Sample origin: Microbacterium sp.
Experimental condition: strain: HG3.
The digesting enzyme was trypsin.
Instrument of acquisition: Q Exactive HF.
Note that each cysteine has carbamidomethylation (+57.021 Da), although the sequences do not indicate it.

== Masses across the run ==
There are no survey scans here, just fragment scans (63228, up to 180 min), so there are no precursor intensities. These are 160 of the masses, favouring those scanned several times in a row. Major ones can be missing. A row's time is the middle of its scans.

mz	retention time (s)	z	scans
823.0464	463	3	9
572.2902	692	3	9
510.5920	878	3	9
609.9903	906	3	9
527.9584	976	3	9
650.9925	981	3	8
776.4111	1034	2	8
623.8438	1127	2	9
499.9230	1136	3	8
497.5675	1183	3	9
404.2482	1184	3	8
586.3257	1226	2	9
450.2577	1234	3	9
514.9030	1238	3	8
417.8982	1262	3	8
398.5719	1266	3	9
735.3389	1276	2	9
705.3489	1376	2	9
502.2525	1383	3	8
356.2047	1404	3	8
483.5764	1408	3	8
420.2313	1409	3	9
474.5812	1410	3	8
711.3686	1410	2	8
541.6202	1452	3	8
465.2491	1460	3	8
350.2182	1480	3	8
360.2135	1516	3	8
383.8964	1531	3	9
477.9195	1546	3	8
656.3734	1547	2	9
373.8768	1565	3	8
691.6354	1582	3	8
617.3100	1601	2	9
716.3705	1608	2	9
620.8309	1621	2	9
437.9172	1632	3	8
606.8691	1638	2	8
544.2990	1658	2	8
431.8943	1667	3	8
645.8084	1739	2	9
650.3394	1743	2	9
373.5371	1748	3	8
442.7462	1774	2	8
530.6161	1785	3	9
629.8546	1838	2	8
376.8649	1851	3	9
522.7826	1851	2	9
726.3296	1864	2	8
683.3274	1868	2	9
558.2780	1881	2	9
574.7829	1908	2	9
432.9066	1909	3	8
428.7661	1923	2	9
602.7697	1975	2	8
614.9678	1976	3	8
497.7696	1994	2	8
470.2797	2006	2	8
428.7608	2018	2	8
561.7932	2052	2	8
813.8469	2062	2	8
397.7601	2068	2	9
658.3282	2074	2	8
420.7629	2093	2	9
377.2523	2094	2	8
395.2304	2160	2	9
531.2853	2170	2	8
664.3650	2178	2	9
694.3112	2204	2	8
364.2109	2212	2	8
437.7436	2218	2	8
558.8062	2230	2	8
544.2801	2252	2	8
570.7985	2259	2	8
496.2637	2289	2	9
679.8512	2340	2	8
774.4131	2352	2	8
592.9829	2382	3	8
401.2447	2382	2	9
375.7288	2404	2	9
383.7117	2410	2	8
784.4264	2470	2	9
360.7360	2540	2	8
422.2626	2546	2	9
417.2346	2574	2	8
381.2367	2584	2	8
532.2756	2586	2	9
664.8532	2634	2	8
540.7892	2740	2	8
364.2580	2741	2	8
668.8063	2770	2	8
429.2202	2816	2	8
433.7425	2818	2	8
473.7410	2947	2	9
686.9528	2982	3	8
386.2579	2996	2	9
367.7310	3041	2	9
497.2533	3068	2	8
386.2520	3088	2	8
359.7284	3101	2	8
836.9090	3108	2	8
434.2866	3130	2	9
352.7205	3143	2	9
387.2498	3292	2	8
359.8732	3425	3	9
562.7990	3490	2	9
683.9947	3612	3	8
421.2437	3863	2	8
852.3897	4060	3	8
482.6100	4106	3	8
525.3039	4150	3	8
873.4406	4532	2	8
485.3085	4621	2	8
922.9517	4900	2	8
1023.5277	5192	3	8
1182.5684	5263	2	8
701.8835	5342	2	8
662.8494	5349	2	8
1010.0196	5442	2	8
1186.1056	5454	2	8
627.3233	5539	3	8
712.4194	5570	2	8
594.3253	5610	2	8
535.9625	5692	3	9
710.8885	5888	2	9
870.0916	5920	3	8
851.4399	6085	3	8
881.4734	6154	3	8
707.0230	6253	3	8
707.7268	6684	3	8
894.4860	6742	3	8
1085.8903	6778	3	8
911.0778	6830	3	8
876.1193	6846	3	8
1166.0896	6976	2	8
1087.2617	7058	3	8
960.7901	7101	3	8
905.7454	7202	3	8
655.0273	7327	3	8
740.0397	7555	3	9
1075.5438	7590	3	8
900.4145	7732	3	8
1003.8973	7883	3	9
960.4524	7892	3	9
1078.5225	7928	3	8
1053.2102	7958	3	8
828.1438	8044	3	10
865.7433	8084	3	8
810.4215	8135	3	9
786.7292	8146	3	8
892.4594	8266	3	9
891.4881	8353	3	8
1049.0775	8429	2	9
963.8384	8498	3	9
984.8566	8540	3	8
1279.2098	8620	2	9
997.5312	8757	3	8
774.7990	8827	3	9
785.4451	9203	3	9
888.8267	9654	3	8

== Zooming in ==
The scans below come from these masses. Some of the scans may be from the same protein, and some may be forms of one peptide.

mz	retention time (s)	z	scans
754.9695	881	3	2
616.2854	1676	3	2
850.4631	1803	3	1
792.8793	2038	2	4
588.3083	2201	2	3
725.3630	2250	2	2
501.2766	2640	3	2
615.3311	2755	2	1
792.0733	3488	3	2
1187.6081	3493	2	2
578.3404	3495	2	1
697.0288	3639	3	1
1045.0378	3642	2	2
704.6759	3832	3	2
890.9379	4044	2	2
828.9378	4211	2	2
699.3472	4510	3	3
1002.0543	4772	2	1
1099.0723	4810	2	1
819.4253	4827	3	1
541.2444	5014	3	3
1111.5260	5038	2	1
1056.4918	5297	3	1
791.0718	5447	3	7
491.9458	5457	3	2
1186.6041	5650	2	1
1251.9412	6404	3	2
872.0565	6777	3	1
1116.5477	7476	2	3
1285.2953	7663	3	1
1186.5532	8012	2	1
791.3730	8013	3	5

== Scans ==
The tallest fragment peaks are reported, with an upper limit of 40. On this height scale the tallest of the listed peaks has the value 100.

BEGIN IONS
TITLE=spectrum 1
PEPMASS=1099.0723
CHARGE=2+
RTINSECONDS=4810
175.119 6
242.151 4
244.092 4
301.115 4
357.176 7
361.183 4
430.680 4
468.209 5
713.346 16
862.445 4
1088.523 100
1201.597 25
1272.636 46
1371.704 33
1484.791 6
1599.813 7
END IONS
Leading candidate: ILDQGADIVALPETTEAVGER, probability 90%
Labelled peaks: 175.119 -> y(1); 361.183 -> y(3); 1088.523 -> y(10); 1201.597 -> y(11); 1272.636 -> y(12); 1371.704 -> y(13); 1484.791 -> y(14); 1599.813 -> y(15); 713.346 -> b(7); 244.092 -> DQ internal; 301.115 -> DQG internal; 357.176 -> LDQ internal

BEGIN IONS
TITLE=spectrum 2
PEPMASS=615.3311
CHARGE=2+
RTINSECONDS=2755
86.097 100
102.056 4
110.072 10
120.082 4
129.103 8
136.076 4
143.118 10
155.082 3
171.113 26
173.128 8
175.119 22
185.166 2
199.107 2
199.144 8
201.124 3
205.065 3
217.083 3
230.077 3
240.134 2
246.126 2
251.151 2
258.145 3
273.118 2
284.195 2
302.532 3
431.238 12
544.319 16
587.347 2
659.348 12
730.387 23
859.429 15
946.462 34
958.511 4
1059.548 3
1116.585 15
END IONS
Leading candidate: IGLSEADLGAQR, probability 99%
Labelled peaks: 175.119 -> y(1); 431.238 -> y(4); 544.319 -> y(5); 659.348 -> y(6); 730.387 -> y(7); 859.429 -> y(8); 946.462 -> y(9); 1059.548 -> y(10); 171.113 -> b(2); 284.195 -> b(3); 143.118 -> a(2); 173.128 -> LS-CO internal; 201.124 -> LS internal; 217.083 -> SE internal; 240.134 -> GLS-H2O internal; 258.145 -> GLS internal; 86.097 -> immonium L/I; 102.056 -> immonium E

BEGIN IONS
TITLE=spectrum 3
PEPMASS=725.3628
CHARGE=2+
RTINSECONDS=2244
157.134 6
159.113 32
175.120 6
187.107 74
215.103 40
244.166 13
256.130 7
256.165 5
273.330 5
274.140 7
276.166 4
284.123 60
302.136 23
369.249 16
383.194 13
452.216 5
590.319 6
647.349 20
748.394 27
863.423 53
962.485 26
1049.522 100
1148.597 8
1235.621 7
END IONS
Leading candidate: DVSVSVDTGSGAVTR, probability 99%
Labelled peaks: 175.120 -> y(1); 276.166 -> y(2); 590.319 -> y(6); 647.349 -> y(7); 748.394 -> y(8); 863.423 -> y(9); 962.485 -> y(10); 1049.522 -> y(11); 1148.597 -> y(12); 1235.621 -> y(13); 215.103 -> b(2); 302.136 -> b(3); 284.123 -> b(3)-H2O; 383.194 -> b(4)-H2O; 187.107 -> a(2); 274.140 -> a(3)

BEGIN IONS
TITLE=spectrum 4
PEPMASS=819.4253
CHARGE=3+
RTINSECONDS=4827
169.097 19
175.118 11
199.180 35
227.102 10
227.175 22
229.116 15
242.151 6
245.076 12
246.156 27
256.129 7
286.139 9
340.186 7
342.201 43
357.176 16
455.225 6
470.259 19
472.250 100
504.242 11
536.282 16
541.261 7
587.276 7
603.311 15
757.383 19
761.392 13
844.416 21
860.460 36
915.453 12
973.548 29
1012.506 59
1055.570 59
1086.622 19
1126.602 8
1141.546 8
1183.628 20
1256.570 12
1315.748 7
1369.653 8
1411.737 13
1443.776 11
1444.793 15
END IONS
Leading candidate: no confident match
Part of the spectrum fits: ALVHDPQVLLLDEPASGLDPEAR (3+), giving 175.118 -> y(1); 246.156 -> y(2); 472.250 -> y(4); 536.282 -> b(5); 587.276 -> y(5); 757.383 -> y(7); 761.392 -> b(7); 844.416 -> y(8); 860.460 -> b(8); 915.453 -> y(9); 973.548 -> b(9); 1012.506 -> y(10); 1141.546 -> y(11); 1256.570 -> y(12); 1369.653 -> y(13); 1443.776 -> b(13)

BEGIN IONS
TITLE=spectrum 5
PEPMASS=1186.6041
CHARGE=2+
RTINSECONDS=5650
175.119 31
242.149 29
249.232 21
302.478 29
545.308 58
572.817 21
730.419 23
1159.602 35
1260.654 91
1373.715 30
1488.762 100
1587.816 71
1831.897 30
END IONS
Leading candidate: AAVEGLDEVDLTSQDVAIEIQ[+0.9840]R, probability 60% / AAVEGLDEVDLTSQ[+0.9840]DVAIEIQR, probability 20%
Labelled peaks (first sequence): 175.119 -> y(1); 730.419 -> y(6); 1159.602 -> y(10); 1260.654 -> y(11); 1373.715 -> y(12); 1488.762 -> y(13); 1587.816 -> y(14); 1831.897 -> y(16); 242.149 -> b(3)

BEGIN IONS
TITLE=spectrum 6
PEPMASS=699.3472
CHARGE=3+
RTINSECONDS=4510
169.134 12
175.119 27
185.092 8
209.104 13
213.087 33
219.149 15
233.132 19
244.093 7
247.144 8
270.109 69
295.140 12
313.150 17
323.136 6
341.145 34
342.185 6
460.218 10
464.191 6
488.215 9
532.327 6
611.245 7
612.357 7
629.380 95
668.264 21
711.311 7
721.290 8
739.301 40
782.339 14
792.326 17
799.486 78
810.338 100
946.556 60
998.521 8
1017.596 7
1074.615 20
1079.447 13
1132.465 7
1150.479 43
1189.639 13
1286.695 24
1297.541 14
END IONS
Leading candidate: HADGTEGAAPDGAFVAPMLLR, probability 99%
Labelled peaks: 175.119 -> y(1); 532.327 -> y(4); 629.380 -> y(5); 799.486 -> y(7); 946.556 -> y(8); 1017.596 -> y(9); 1074.615 -> y(10); 1189.639 -> y(11); 1286.695 -> y(12); 209.104 -> b(2); 611.245 -> b(6); 668.264 -> b(7); 739.301 -> b(8); 810.338 -> b(9); 1079.447 -> b(12); 1150.479 -> b(13); 1297.541 -> b(14); 612.357 -> y(5)-NH3; 464.191 -> b(5)-H2O; 721.290 -> b(8)-H2O; 792.326 -> b(9)-H2O; 1132.465 -> b(13)-H2O; 711.311 -> a(8); 782.339 -> a(9); 185.092 -> PD-CO internal; 213.087 -> PD internal; 219.149 -> FV-CO internal; 244.093 -> ADG internal; 247.144 -> FV internal; 270.109 -> PDG internal; 341.145 -> APDG internal; 342.185 -> PML internal; 488.215 -> PDGAF internal

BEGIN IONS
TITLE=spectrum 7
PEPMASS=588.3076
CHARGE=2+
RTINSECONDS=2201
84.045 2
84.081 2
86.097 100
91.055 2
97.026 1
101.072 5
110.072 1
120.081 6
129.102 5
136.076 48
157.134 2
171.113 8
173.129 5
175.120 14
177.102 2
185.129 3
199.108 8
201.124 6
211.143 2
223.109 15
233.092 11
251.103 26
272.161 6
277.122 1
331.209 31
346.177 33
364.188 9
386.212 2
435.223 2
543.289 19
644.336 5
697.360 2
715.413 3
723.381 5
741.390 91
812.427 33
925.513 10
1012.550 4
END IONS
Leading candidate: YSIAPTPDGVR, probability 99%
Labelled peaks: 175.120 -> y(1); 331.209 -> y(3); 543.289 -> y(5); 644.336 -> y(6); 741.390 -> y(7); 812.427 -> y(8); 925.513 -> y(9); 1012.550 -> y(10); 251.103 -> b(2); 364.188 -> b(3); 435.223 -> b(4); 723.381 -> y(7)-H2O; 233.092 -> b(2)-H2O; 346.177 -> b(3)-H2O; 223.109 -> a(2); 157.134 -> IA-CO internal; 171.113 -> PT-CO internal; 173.129 -> SI-CO internal; 185.129 -> IA internal; 199.108 -> PT internal; 201.124 -> SI internal; 272.161 -> SIA internal; 86.097 -> immonium L/I; 136.076 -> immonium Y

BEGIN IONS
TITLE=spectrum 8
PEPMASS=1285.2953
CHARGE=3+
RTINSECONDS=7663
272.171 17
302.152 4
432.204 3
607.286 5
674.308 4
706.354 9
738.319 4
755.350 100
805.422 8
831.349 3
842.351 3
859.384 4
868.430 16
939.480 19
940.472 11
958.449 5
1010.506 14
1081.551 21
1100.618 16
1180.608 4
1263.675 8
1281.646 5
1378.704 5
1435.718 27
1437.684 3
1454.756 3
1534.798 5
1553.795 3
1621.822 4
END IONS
Leading candidate: GMLLDADDPDTHGVGSFFQNAIVTATVAAALPPECPR, probability 90%
Labelled peaks: 272.171 -> y(2); 432.204 -> y(3); 755.350 -> y(6); 868.430 -> y(7); 939.480 -> y(8); 1010.506 -> y(9); 1081.551 -> y(10); 1180.608 -> y(11); 1281.646 -> y(12); 302.152 -> b(3); 831.349 -> b(8); 738.319 -> y(6)-NH3; 1435.718 -> y(14)-H2O; 1534.798 -> y(15)-H2O; 607.286 -> PDTHGV internal

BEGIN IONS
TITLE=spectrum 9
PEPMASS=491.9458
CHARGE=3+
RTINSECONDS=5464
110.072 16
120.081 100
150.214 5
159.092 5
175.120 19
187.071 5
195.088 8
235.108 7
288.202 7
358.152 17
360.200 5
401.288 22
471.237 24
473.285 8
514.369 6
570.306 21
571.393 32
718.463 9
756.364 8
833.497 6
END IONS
Leading candidate: HGYLVADFGLLLR, probability 99%
Labelled peaks: 175.120 -> y(1); 288.202 -> y(2); 401.288 -> y(3); 514.369 -> y(4); 571.393 -> y(5); 718.463 -> y(6); 833.497 -> y(7); 195.088 -> b(2); 358.152 -> b(3); 471.237 -> b(4); 570.306 -> b(5); 756.364 -> b(7); 187.071 -> AD internal; 110.072 -> immonium H; 120.081 -> immonium F

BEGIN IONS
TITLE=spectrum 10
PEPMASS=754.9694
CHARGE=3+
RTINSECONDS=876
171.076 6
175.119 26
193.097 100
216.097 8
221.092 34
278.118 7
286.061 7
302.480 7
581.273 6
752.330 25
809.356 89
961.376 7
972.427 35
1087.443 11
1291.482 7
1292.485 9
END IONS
Leading candidate: GYGSEGHDSANTDYGGNYNER, probability 90%
Labelled peaks: 175.119 -> y(1); 581.273 -> y(4); 752.330 -> y(6); 809.356 -> y(7); 972.427 -> y(8); 1087.443 -> y(9); 221.092 -> b(2); 278.118 -> b(3); 961.376 -> b(10); 1291.482 -> b(13); 193.097 -> a(2); 216.097 -> NT internal; 1292.485 -> b(13) 13C

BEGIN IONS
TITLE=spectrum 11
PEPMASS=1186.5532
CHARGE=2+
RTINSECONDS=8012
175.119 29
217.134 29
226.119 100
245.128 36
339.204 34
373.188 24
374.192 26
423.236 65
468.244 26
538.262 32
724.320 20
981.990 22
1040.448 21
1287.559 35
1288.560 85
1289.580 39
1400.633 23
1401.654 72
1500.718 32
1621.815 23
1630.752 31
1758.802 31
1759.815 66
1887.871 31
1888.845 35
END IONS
Leading candidate: FPQIEEEVLTFWEADDTFR, probability 90%
Labelled peaks: 175.119 -> y(1); 423.236 -> y(3); 538.262 -> y(4); 724.320 -> y(6); 1287.559 -> y(10); 1400.633 -> y(11); 245.128 -> b(2); 373.188 -> b(3); 1630.752 -> b(13)-H2O; 217.134 -> a(2); 339.204 -> PQI internal; 468.244 -> PQIE internal

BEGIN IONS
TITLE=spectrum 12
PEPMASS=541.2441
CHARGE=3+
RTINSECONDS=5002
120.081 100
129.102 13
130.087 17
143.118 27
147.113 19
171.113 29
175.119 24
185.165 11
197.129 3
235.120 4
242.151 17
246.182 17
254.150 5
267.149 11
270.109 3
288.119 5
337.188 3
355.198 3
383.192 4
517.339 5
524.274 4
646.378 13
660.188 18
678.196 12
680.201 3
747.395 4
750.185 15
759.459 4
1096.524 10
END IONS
Leading candidate: no reliable match

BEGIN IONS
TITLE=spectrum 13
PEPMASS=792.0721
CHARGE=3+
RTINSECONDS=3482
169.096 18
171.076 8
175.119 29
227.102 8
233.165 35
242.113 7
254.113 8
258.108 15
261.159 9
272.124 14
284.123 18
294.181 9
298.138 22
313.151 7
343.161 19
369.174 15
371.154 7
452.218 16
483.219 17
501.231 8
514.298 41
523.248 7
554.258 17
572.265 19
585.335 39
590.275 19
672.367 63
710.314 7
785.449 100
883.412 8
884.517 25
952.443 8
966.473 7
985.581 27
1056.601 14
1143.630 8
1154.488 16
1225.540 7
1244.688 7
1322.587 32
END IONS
Leading candidate: TSTASAAPEAATATSATVISAPIER, probability 90%
Labelled peaks: 175.119 -> y(1); 514.298 -> y(4); 585.335 -> y(5); 672.367 -> y(6); 785.449 -> y(7); 884.517 -> y(8); 985.581 -> y(9); 1056.601 -> y(10); 1143.630 -> y(11); 1244.688 -> y(12); 590.275 -> b(7); 171.076 -> b(2)-H2O; 272.124 -> b(3)-H2O; 343.161 -> b(4)-H2O; 501.231 -> b(6)-H2O; 572.265 -> b(7)-H2O; 169.096 -> AP internal; 227.102 -> PE internal; 298.138 -> APE internal; 369.174 -> AAPE internal

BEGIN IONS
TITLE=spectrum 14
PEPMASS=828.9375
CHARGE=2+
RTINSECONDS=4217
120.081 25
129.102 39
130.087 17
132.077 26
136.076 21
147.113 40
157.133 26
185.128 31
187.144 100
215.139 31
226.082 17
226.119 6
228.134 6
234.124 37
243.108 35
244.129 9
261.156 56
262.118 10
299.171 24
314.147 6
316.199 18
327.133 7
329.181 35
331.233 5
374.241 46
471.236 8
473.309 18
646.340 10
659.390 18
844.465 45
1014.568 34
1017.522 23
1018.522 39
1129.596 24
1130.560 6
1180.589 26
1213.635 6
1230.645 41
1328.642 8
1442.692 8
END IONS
Leading candidate: IANQTDGLGQWVLNK, probability 99%
Labelled peaks: 147.113 -> y(1); 261.156 -> y(2); 374.241 -> y(3); 473.309 -> y(4); 659.390 -> y(5); 844.465 -> y(7); 1014.568 -> y(9); 1129.596 -> y(10); 1230.645 -> y(11); 185.128 -> b(2); 299.171 -> b(3); 129.102 -> y(1)-H2O; 130.087 -> y(1)-NH3; 244.129 -> y(2)-NH3; 157.133 -> a(2); 228.134 -> LN internal; 243.108 -> NQ internal; 314.147 -> ANQ internal; 471.236 -> GQWV internal
Likely interfering peptide: TINFYGNSLGEEALK (2+), giving 215.139 -> b(2); 329.181 -> b(3); 331.233 -> y(3); 646.340 -> y(6); 1017.522 -> y(10); 1180.589 -> y(11)

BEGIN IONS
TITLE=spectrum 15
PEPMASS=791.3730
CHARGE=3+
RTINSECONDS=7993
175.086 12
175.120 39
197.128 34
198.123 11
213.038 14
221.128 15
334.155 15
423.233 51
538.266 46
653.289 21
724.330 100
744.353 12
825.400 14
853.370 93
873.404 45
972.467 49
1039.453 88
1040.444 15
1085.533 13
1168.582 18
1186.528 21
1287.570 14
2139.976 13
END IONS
Same neutral mass as scan 11, at another charge and at about the same time. The peaks in common include scan 11's y(1), y(3), y(4), y(6) and y(10).
Leading candidate: FPQIEEEVLTFWEADDTFR, probability 99%
Labelled peaks: 175.120 -> y(1); 423.233 -> y(3); 538.266 -> y(4); 653.289 -> y(5); 724.330 -> y(6); 853.370 -> y(7); 1039.453 -> y(8); 1186.528 -> y(9); 1287.570 -> y(10); 744.353 -> b(6); 873.404 -> b(7); 972.467 -> b(8); 1168.582 -> b(10)-H2O; 334.155 -> FW internal

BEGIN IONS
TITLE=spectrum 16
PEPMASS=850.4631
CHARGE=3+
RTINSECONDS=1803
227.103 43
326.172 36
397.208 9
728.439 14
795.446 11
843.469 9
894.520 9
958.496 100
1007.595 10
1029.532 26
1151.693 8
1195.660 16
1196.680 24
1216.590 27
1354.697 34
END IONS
Leading candidate: RTSHITVVLSTPEVAPAAAGDSNKK, probability 90%
Labelled peaks: 958.496 -> y(10); 1029.532 -> y(11); 1354.697 -> y(14); 795.446 -> b(7); 894.520 -> b(8); 1007.595 -> b(9); 227.103 -> PE internal; 326.172 -> PEV internal; 397.208 -> PEVA internal

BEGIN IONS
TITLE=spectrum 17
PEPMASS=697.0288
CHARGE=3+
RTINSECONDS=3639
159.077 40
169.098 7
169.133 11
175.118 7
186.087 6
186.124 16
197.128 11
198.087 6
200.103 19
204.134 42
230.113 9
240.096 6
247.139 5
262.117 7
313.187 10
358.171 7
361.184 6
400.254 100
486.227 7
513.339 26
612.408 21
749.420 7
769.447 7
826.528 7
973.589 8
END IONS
Leading candidate: SAAQQSSGSGQQFNVVLPVGK, probability 90%
Labelled peaks: 204.134 -> y(2); 400.254 -> y(4); 513.339 -> y(5); 612.408 -> y(6); 159.077 -> b(2); 230.113 -> b(3); 358.171 -> b(4); 486.227 -> b(5); 186.124 -> y(2)-H2O; 169.133 -> PV-CO internal; 186.087 -> GQ internal; 197.128 -> PV internal; 200.103 -> AQ internal; 262.117 -> FN internal; 313.187 -> NVV internal; 361.184 -> FNV internal

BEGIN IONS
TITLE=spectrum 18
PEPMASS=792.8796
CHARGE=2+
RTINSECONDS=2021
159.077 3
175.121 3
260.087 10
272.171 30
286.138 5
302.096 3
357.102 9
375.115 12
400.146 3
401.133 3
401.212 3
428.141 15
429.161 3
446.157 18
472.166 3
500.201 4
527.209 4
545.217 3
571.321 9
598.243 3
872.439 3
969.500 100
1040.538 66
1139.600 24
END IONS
Leading candidate: SGDDAVAPTAEAVEPR, probability 99%
Labelled peaks: 175.121 -> y(1); 272.171 -> y(2); 401.212 -> y(3); 571.321 -> y(5); 872.439 -> y(8); 969.500 -> y(9); 1040.538 -> y(10); 1139.600 -> y(11); 260.087 -> b(3); 375.115 -> b(4); 446.157 -> b(5); 545.217 -> b(6); 357.102 -> b(4)-H2O; 428.141 -> b(5)-H2O; 527.209 -> b(6)-H2O; 598.243 -> b(7)-H2O; 286.138 -> DAV internal; 302.096 -> DDA internal

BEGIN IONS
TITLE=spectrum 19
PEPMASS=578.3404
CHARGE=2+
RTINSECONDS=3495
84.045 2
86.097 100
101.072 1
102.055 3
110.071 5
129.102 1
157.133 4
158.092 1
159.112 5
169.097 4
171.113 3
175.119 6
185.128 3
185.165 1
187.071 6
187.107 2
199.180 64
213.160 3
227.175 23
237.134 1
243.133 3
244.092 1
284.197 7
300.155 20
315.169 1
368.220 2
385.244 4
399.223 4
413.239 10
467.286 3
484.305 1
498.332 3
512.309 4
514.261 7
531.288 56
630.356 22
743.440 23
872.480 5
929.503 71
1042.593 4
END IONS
Leading candidate: LLGELVPTGTR, probability 99%
Labelled peaks: 175.119 -> y(1); 531.288 -> y(5); 630.356 -> y(6); 743.440 -> y(7); 872.480 -> y(8); 929.503 -> y(9); 1042.593 -> y(10); 227.175 -> b(2); 284.197 -> b(3); 413.239 -> b(4); 158.092 -> y(1)-NH3; 514.261 -> y(5)-NH3; 199.180 -> a(2); 385.244 -> a(4); 171.113 -> LG internal; 185.165 -> LV-CO internal; 187.071 -> GE internal; 213.160 -> LV internal; 243.133 -> EL internal; 300.155 -> LGE internal; 399.223 -> GELV internal; 84.045 -> immonium E-H2O; 86.097 -> immonium L/I; 102.055 -> immonium E

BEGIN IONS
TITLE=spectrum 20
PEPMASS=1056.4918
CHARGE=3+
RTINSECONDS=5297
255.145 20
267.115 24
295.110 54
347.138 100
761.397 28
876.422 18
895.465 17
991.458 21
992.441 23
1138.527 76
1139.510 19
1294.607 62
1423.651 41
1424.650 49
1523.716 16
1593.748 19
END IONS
Leading candidate: not identified

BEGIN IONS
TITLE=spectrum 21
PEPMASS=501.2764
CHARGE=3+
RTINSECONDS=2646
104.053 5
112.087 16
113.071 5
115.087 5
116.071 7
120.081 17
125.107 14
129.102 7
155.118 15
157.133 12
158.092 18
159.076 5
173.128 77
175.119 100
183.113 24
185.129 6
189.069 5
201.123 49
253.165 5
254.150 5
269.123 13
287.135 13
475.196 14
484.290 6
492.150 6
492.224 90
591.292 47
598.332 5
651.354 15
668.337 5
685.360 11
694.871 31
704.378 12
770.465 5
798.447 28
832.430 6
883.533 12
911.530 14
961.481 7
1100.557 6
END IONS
Leading candidate: LSALREQLVGMER, probability 99%
Labelled peaks: 175.119 -> y(1); 492.224 -> y(4); 591.292 -> y(5); 704.378 -> y(6); 832.430 -> y(7); 961.481 -> y(8); 651.354 -> y(11)++; 694.871 -> y(12)++; 201.123 -> b(2); 798.447 -> b(7); 911.530 -> b(8); 158.092 -> y(1)-NH3; 287.135 -> y(2)-NH3; 475.196 -> y(4)-NH3; 1100.557 -> y(9)-NH3; 183.113 -> b(2)-H2O; 254.150 -> b(3)-H2O; 173.128 -> a(2); 883.533 -> a(8); 157.133 -> AL-CO internal; 159.076 -> SA internal; 185.129 -> AL internal; 189.069 -> GM internal; 104.053 -> immonium M; 112.087 -> immonium R-NH3

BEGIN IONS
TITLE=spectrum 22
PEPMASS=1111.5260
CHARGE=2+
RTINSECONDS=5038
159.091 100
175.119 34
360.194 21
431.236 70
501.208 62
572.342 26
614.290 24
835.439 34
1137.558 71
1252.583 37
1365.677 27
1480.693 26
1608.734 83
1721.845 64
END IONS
Leading candidate: GDAWAIQDLDSTNGTFVAGQR, probability 99%
Labelled peaks: 175.119 -> y(1); 360.194 -> y(3); 431.236 -> y(4); 835.439 -> y(8); 1137.558 -> y(11); 1252.583 -> y(12); 1365.677 -> y(13); 1480.693 -> y(14); 1608.734 -> y(15); 1721.845 -> y(16); 501.208 -> b(5); 614.290 -> b(6); 159.091 -> immonium W

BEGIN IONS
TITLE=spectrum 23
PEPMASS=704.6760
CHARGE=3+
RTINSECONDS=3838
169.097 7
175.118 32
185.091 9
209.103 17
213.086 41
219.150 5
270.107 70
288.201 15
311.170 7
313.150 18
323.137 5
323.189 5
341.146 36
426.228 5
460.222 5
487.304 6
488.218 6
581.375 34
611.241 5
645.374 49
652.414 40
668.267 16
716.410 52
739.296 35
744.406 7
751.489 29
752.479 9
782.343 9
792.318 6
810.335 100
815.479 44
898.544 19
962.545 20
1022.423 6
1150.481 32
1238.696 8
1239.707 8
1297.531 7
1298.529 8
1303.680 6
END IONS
Compared with scan 6, this peptide measures about 15.99 Da heavier. The peaks in common include scan 6's b(2), b(6), b(7), b(8), b(9), b(13), b(14) and y(1). Shifted by that mass: that scan's y(5) to 645.374, y(7) to 815.479, y(8) to 962.545.
Leading candidate: HADGTEGAAPDGAFVAPM[+15.9949]LLR, probability 99%
Labelled peaks: 175.118 -> y(1); 288.201 -> y(2); 645.374 -> y(5); 323.189 -> y(5)++; 716.410 -> y(6); 815.479 -> y(7); 962.545 -> y(8); 209.103 -> b(2); 611.241 -> b(6); 668.267 -> b(7); 739.296 -> b(8); 810.335 -> b(9); 1022.423 -> b(11); 1150.481 -> b(13); 1297.531 -> b(14); 581.375 -> y(5)-CH4SO; 652.414 -> y(6)-CH4SO; 898.544 -> y(8)-CH4SO; 792.318 -> b(9)-H2O; 782.343 -> a(9); 169.097 -> AP internal; 185.091 -> PD-CO internal; 213.086 -> PD internal; 270.107 -> PDG internal; 341.146 -> APDG internal; 1298.529 -> b(14) 13C

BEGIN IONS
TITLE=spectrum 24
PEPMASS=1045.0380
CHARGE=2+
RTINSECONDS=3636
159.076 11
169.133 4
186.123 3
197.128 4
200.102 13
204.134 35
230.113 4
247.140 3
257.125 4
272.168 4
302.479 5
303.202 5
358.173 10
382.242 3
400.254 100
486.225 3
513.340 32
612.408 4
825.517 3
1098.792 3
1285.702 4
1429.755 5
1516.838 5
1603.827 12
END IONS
The same neutral mass as scan 17, at another charge and at about the same time. Shared peaks include that scan's b(2), b(3), b(4), b(5), y(2), y(4), y(5) and y(6).
Leading candidate: SAAQQSSGSGQQFNVVLPVGK, probability 99%
Labelled peaks: 204.134 -> y(2); 303.202 -> y(3); 400.254 -> y(4); 513.340 -> y(5); 612.408 -> y(6); 825.517 -> y(8); 1285.702 -> y(12); 1429.755 -> y(14); 1603.827 -> y(16); 159.076 -> b(2); 230.113 -> b(3); 358.173 -> b(4); 486.225 -> b(5); 186.123 -> y(2)-H2O; 382.242 -> y(4)-H2O; 169.133 -> PV-CO internal; 197.128 -> PV internal; 200.102 -> AQ internal; 257.125 -> QQ internal

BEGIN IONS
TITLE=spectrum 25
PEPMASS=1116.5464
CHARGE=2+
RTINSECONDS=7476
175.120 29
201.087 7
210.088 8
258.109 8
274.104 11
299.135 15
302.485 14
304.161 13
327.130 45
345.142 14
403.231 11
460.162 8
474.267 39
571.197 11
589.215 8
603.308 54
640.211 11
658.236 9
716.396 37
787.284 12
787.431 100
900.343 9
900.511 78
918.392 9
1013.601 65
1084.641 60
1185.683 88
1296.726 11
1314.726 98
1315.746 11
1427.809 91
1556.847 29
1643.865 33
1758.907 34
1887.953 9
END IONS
Leading candidate: ESGAEDSELETALLAIEAVER, probability 99%
Labelled peaks: 175.120 -> y(1); 304.161 -> y(2); 403.231 -> y(3); 474.267 -> y(4); 603.308 -> y(5); 716.396 -> y(6); 787.431 -> y(7); 900.511 -> y(8); 1013.601 -> y(9); 1084.641 -> y(10); 1185.683 -> y(11); 1314.726 -> y(12); 1427.809 -> y(13); 1556.847 -> y(14); 1643.865 -> y(15); 1758.907 -> y(16); 1887.953 -> y(17); 274.104 -> b(3); 345.142 -> b(4); 589.215 -> b(6); 1296.726 -> y(12)-H2O; 327.130 -> b(4)-H2O; 571.197 -> b(6)-H2O; 658.236 -> b(7)-H2O; 787.284 -> b(8)-H2O; 201.087 -> AE internal; 258.109 -> GAE internal

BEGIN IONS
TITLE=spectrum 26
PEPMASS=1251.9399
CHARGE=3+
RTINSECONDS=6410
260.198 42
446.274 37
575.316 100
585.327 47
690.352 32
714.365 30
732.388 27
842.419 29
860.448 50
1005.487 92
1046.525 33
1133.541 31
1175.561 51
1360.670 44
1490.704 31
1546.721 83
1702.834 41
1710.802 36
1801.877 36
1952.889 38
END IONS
Leading candidate: IKLDDEQYGALEDLVVNEYGEGKEADAVDEWLK, probability 99%
Labelled peaks: 260.198 -> y(2); 446.274 -> y(3); 575.316 -> y(4); 690.352 -> y(5); 860.448 -> y(7); 1046.525 -> y(9); 1175.561 -> y(10); 1360.670 -> y(12); 1546.721 -> y(14); 1952.889 -> y(17); 585.327 -> b(5); 714.365 -> b(6); 842.419 -> b(7); 1005.487 -> b(8); 1133.541 -> b(10); 1490.704 -> b(13); 1702.834 -> b(15)

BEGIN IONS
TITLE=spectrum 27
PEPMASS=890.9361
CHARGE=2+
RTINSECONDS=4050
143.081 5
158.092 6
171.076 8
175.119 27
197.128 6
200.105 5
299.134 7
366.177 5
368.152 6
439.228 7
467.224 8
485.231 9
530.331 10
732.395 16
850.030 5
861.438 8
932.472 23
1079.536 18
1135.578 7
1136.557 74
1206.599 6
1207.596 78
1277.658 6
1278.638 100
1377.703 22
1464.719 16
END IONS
Leading candidate: AGSTSVAAGFAQ[+0.9840]SDELIR, probability 99%
Labelled peaks: 175.119 -> y(1); 530.331 -> y(4); 732.395 -> y(6); 861.438 -> y(7); 932.472 -> y(8); 1079.536 -> y(9); 1136.557 -> y(10); 1207.596 -> y(11); 1278.638 -> y(12); 1377.703 -> y(13); 1464.719 -> y(14); 158.092 -> y(1)-NH3; 299.134 -> b(4)-H2O; 485.231 -> b(6)-H2O; 143.081 -> AA internal; 200.105 -> AAG internal

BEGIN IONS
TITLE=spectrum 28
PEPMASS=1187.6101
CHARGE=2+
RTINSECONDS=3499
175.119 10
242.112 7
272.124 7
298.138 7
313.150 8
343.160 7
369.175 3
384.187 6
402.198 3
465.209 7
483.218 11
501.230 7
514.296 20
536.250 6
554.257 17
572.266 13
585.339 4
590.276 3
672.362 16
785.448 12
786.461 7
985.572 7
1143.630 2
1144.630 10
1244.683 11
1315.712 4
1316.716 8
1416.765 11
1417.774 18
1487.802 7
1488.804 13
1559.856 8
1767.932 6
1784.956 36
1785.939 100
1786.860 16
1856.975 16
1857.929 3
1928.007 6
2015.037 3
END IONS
The same neutral mass as scan 13, in a different charge state and at about the same time. Recurring here: scan 13's y(1), y(4), y(5), y(6), y(7), y(9), y(11) and y(12).
Leading candidate: TSTASAAPEAATATSATVISAPIER, probability 99%
Labelled peaks: 175.119 -> y(1); 514.296 -> y(4); 585.339 -> y(5); 672.362 -> y(6); 785.448 -> y(7); 985.572 -> y(9); 1143.630 -> y(11); 1244.683 -> y(12); 1315.712 -> y(13); 1416.765 -> y(14); 1487.802 -> y(15); 1784.956 -> y(18); 590.276 -> b(7); 1767.932 -> y(18)-NH3; 272.124 -> b(3)-H2O; 343.160 -> b(4)-H2O; 501.230 -> b(6)-H2O; 572.266 -> b(7)-H2O; 298.138 -> APE internal; 369.175 -> AAPE internal; 1417.774 -> y(14) 13C; 1488.804 -> y(15) 13C

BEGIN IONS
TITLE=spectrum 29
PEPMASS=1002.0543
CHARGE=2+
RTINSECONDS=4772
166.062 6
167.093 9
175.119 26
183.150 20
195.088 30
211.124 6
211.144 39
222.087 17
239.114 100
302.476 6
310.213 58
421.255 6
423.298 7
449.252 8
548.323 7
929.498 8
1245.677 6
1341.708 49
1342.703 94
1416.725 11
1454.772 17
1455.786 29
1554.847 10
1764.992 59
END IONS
Leading candidate: THPIVLPTVDVAELGVADR picked at isotope +1, probability 90%
Labelled peaks: 175.119 -> y(1); 929.498 -> y(9); 1341.708 -> y(13); 1454.772 -> y(14); 239.114 -> b(2); 449.252 -> b(4); 548.323 -> b(5); 421.255 -> a(4); 310.213 -> PIV internal; 423.298 -> PIVL internal; 1342.703 -> y(13) 13C; 1455.786 -> y(14) 13C

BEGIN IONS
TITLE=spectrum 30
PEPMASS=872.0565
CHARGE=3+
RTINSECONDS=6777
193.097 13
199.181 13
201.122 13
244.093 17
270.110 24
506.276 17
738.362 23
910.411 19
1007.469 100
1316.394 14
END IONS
Leading candidate: GADLLCIDEFELDDPGDTMVMTR picked at isotope +1, probability 60%
Labelled peaks: 506.276 -> y(4); 738.362 -> y(6); 910.411 -> y(8); 1007.469 -> y(9); 244.093 -> b(3); 270.110 -> DPG internal

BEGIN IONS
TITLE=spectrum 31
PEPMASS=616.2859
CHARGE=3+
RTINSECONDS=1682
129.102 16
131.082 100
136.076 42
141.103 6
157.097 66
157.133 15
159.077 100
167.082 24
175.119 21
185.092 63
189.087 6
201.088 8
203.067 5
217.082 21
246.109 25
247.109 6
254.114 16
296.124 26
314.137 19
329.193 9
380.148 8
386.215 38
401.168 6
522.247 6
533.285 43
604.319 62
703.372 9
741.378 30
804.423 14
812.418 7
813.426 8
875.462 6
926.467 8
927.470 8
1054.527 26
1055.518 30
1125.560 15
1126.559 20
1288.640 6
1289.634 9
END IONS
Leading candidate: SASPSEYAGANAHAFGPGR, probability 99%
Labelled peaks: 175.119 -> y(1); 329.193 -> y(3); 386.215 -> y(4); 533.285 -> y(5); 604.319 -> y(6); 741.378 -> y(7); 812.418 -> y(8); 926.467 -> y(9); 1054.527 -> y(11); 1125.560 -> y(12); 159.077 -> b(2); 246.109 -> b(3); 131.082 -> a(2); 157.097 -> SP-CO internal; 167.082 -> SP-H2O internal; 185.092 -> SP internal; 189.087 -> SE-CO internal; 217.082 -> SE internal; 296.124 -> PSE-H2O internal; 314.137 -> PSE internal; 380.148 -> SEY internal; 401.168 -> SPSE internal; 136.076 -> immonium Y; 927.470 -> y(9) 13C; 1126.559 -> y(12) 13C

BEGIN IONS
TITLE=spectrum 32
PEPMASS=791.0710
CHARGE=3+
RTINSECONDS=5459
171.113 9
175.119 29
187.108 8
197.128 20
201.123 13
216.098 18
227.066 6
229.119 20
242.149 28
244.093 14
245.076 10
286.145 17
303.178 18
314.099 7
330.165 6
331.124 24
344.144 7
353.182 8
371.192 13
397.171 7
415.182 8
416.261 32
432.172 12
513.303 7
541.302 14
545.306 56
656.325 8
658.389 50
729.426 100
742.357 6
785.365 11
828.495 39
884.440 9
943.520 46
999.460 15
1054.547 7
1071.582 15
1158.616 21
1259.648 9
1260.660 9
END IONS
Leading candidate: AAVEGLDEVDLTSQDVAIEIQR, probability 99%
Labelled peaks: 175.119 -> y(1); 303.178 -> y(2); 416.261 -> y(3); 545.306 -> y(4); 658.389 -> y(5); 729.426 -> y(6); 828.495 -> y(7); 943.520 -> y(8); 1071.582 -> y(9); 1158.616 -> y(10); 1259.648 -> y(11); 242.149 -> b(3); 371.192 -> b(4); 541.302 -> b(6); 656.325 -> b(7); 785.365 -> b(8); 884.440 -> b(9); 999.460 -> b(10); 1054.547 -> y(9)-NH3; 353.182 -> b(4)-H2O; 513.303 -> a(6); 171.113 -> AV internal; 201.123 -> VE-CO internal; 216.098 -> SQ internal; 227.066 -> DE-H2O internal; 229.119 -> VE internal; 244.093 -> QD internal; 245.076 -> DE internal; 330.165 -> DLT internal; 331.124 -> SQD internal; 344.144 -> DEV internal; 415.182 -> EGLD internal; 432.172 -> TSQD internal; 1260.660 -> y(11) 13C

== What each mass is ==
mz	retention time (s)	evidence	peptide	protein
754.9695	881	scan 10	GYGSEGHDSANTDYGGNYNER	Endo-alpha-N-acetylgalactosaminidase (A0AAD3ZXP0)
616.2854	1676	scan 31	SASPSEYAGANAHAFGPGR	-
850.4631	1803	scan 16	RTSHITVVLSTPEVAPAAAGDSNKK	-
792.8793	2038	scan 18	SGDDAVAPTAEAVEPR	-
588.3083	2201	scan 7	YSIAPTPDGVR	PH domain-containing protein (A0AAD3X2H9)
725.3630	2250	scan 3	DVSVSVDTGSGAVTR	Endo-alpha-N-acetylgalactosaminidase (A0AAD3ZXP0)
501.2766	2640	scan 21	LSALREQLVGMER	-
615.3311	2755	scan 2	IGLSEADLGAQR	-
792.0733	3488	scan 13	TSTASAAPEAATATSATVISAPIER	-
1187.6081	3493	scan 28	TSTASAAPEAATATSATVISAPIER	-
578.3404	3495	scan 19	LLGELVPTGTR	zapE
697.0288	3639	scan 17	SAAQQSSGSGQQFNVVLPVGK	PH domain-containing protein (A0AAD3X2H9)
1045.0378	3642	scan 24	SAAQQSSGSGQQFNVVLPVGK	PH domain-containing protein (A0AAD3X2H9)
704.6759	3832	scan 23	HADGTEGAAPDGAFVAPM[+15.9949]LLR	-
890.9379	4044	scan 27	AGSTSVAAGFAQ[+0.9840]SDELIR	DNA starvation/stationary phase protection protein (A0ACD4B1F5)
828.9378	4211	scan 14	IANQTDGLGQWVLNK	Endo-alpha-N-acetylgalactosaminidase (A0AAD3ZXP0)
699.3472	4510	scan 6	HADGTEGAAPDGAFVAPMLLR	-
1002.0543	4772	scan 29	THPIVLPTVDVAELGVADR picked at isotope +1	-
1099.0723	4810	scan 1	ILDQGADIVALPETTEAVGER	Endonuclease/exonuclease/phosphatase family protein (A0AAD3ZZU5)
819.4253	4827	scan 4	unknown	-
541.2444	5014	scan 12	unknown	-
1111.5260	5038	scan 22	GDAWAIQDLDSTNGTFVAGQR	-
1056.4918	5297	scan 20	unknown	-
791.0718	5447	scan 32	AAVEGLDEVDLTSQDVAIEIQR	DNA starvation/stationary phase protection protein (A0ACD4B1F5)
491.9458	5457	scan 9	HGYLVADFGLLLR	PH domain-containing protein (A0AAD3X2H9)
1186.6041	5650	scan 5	AAVEGLDEVDLTSQDVAIEIQ[+0.9840]R (uncertain)	DNA starvation/stationary phase protection protein (A0ACD4B1F5), if the peptide is right
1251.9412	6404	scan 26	IKLDDEQYGALEDLVVNEYGEGKEADAVDEWLK	-
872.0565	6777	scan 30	GADLLCIDEFELDDPGDTMVMTR picked at isotope +1 (uncertain)	zapE, if the peptide is right
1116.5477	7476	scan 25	ESGAEDSELETALLAIEAVER	-
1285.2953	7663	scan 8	GMLLDADDPDTHGVGSFFQNAIVTATVAAALPPECPR	-
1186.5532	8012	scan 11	FPQIEEEVLTFWEADDTFR	-
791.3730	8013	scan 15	FPQIEEEVLTFWEADDTFR	-

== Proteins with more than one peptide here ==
- Scans 3, 10 and 14: 3 peptides of Endo-alpha-N-acetylgalactosaminidase (F6W70_11765, A0AAD3ZXP0, Microbacterium maritypicum). These scans cover residues 503-538 and 959-973 of its 1725 residues.
- Scans 7, 9, 17 and 24: 3 peptides of PH domain-containing protein (F6W70_12515, A0AAD3X2H9, Microbacterium maritypicum). These scans cover residues 328-338, 384-404 and 459-471 of its 681 residues.
- Scans 27 and 32: 2 peptides of DNA starvation/stationary phase protection protein (NMQ05_09340, A0ACD4B1F5, Microbacterium maritypicum). These scans cover residues 93-110 and 125-146 of its 161 residues. Scan 5 may belong here too.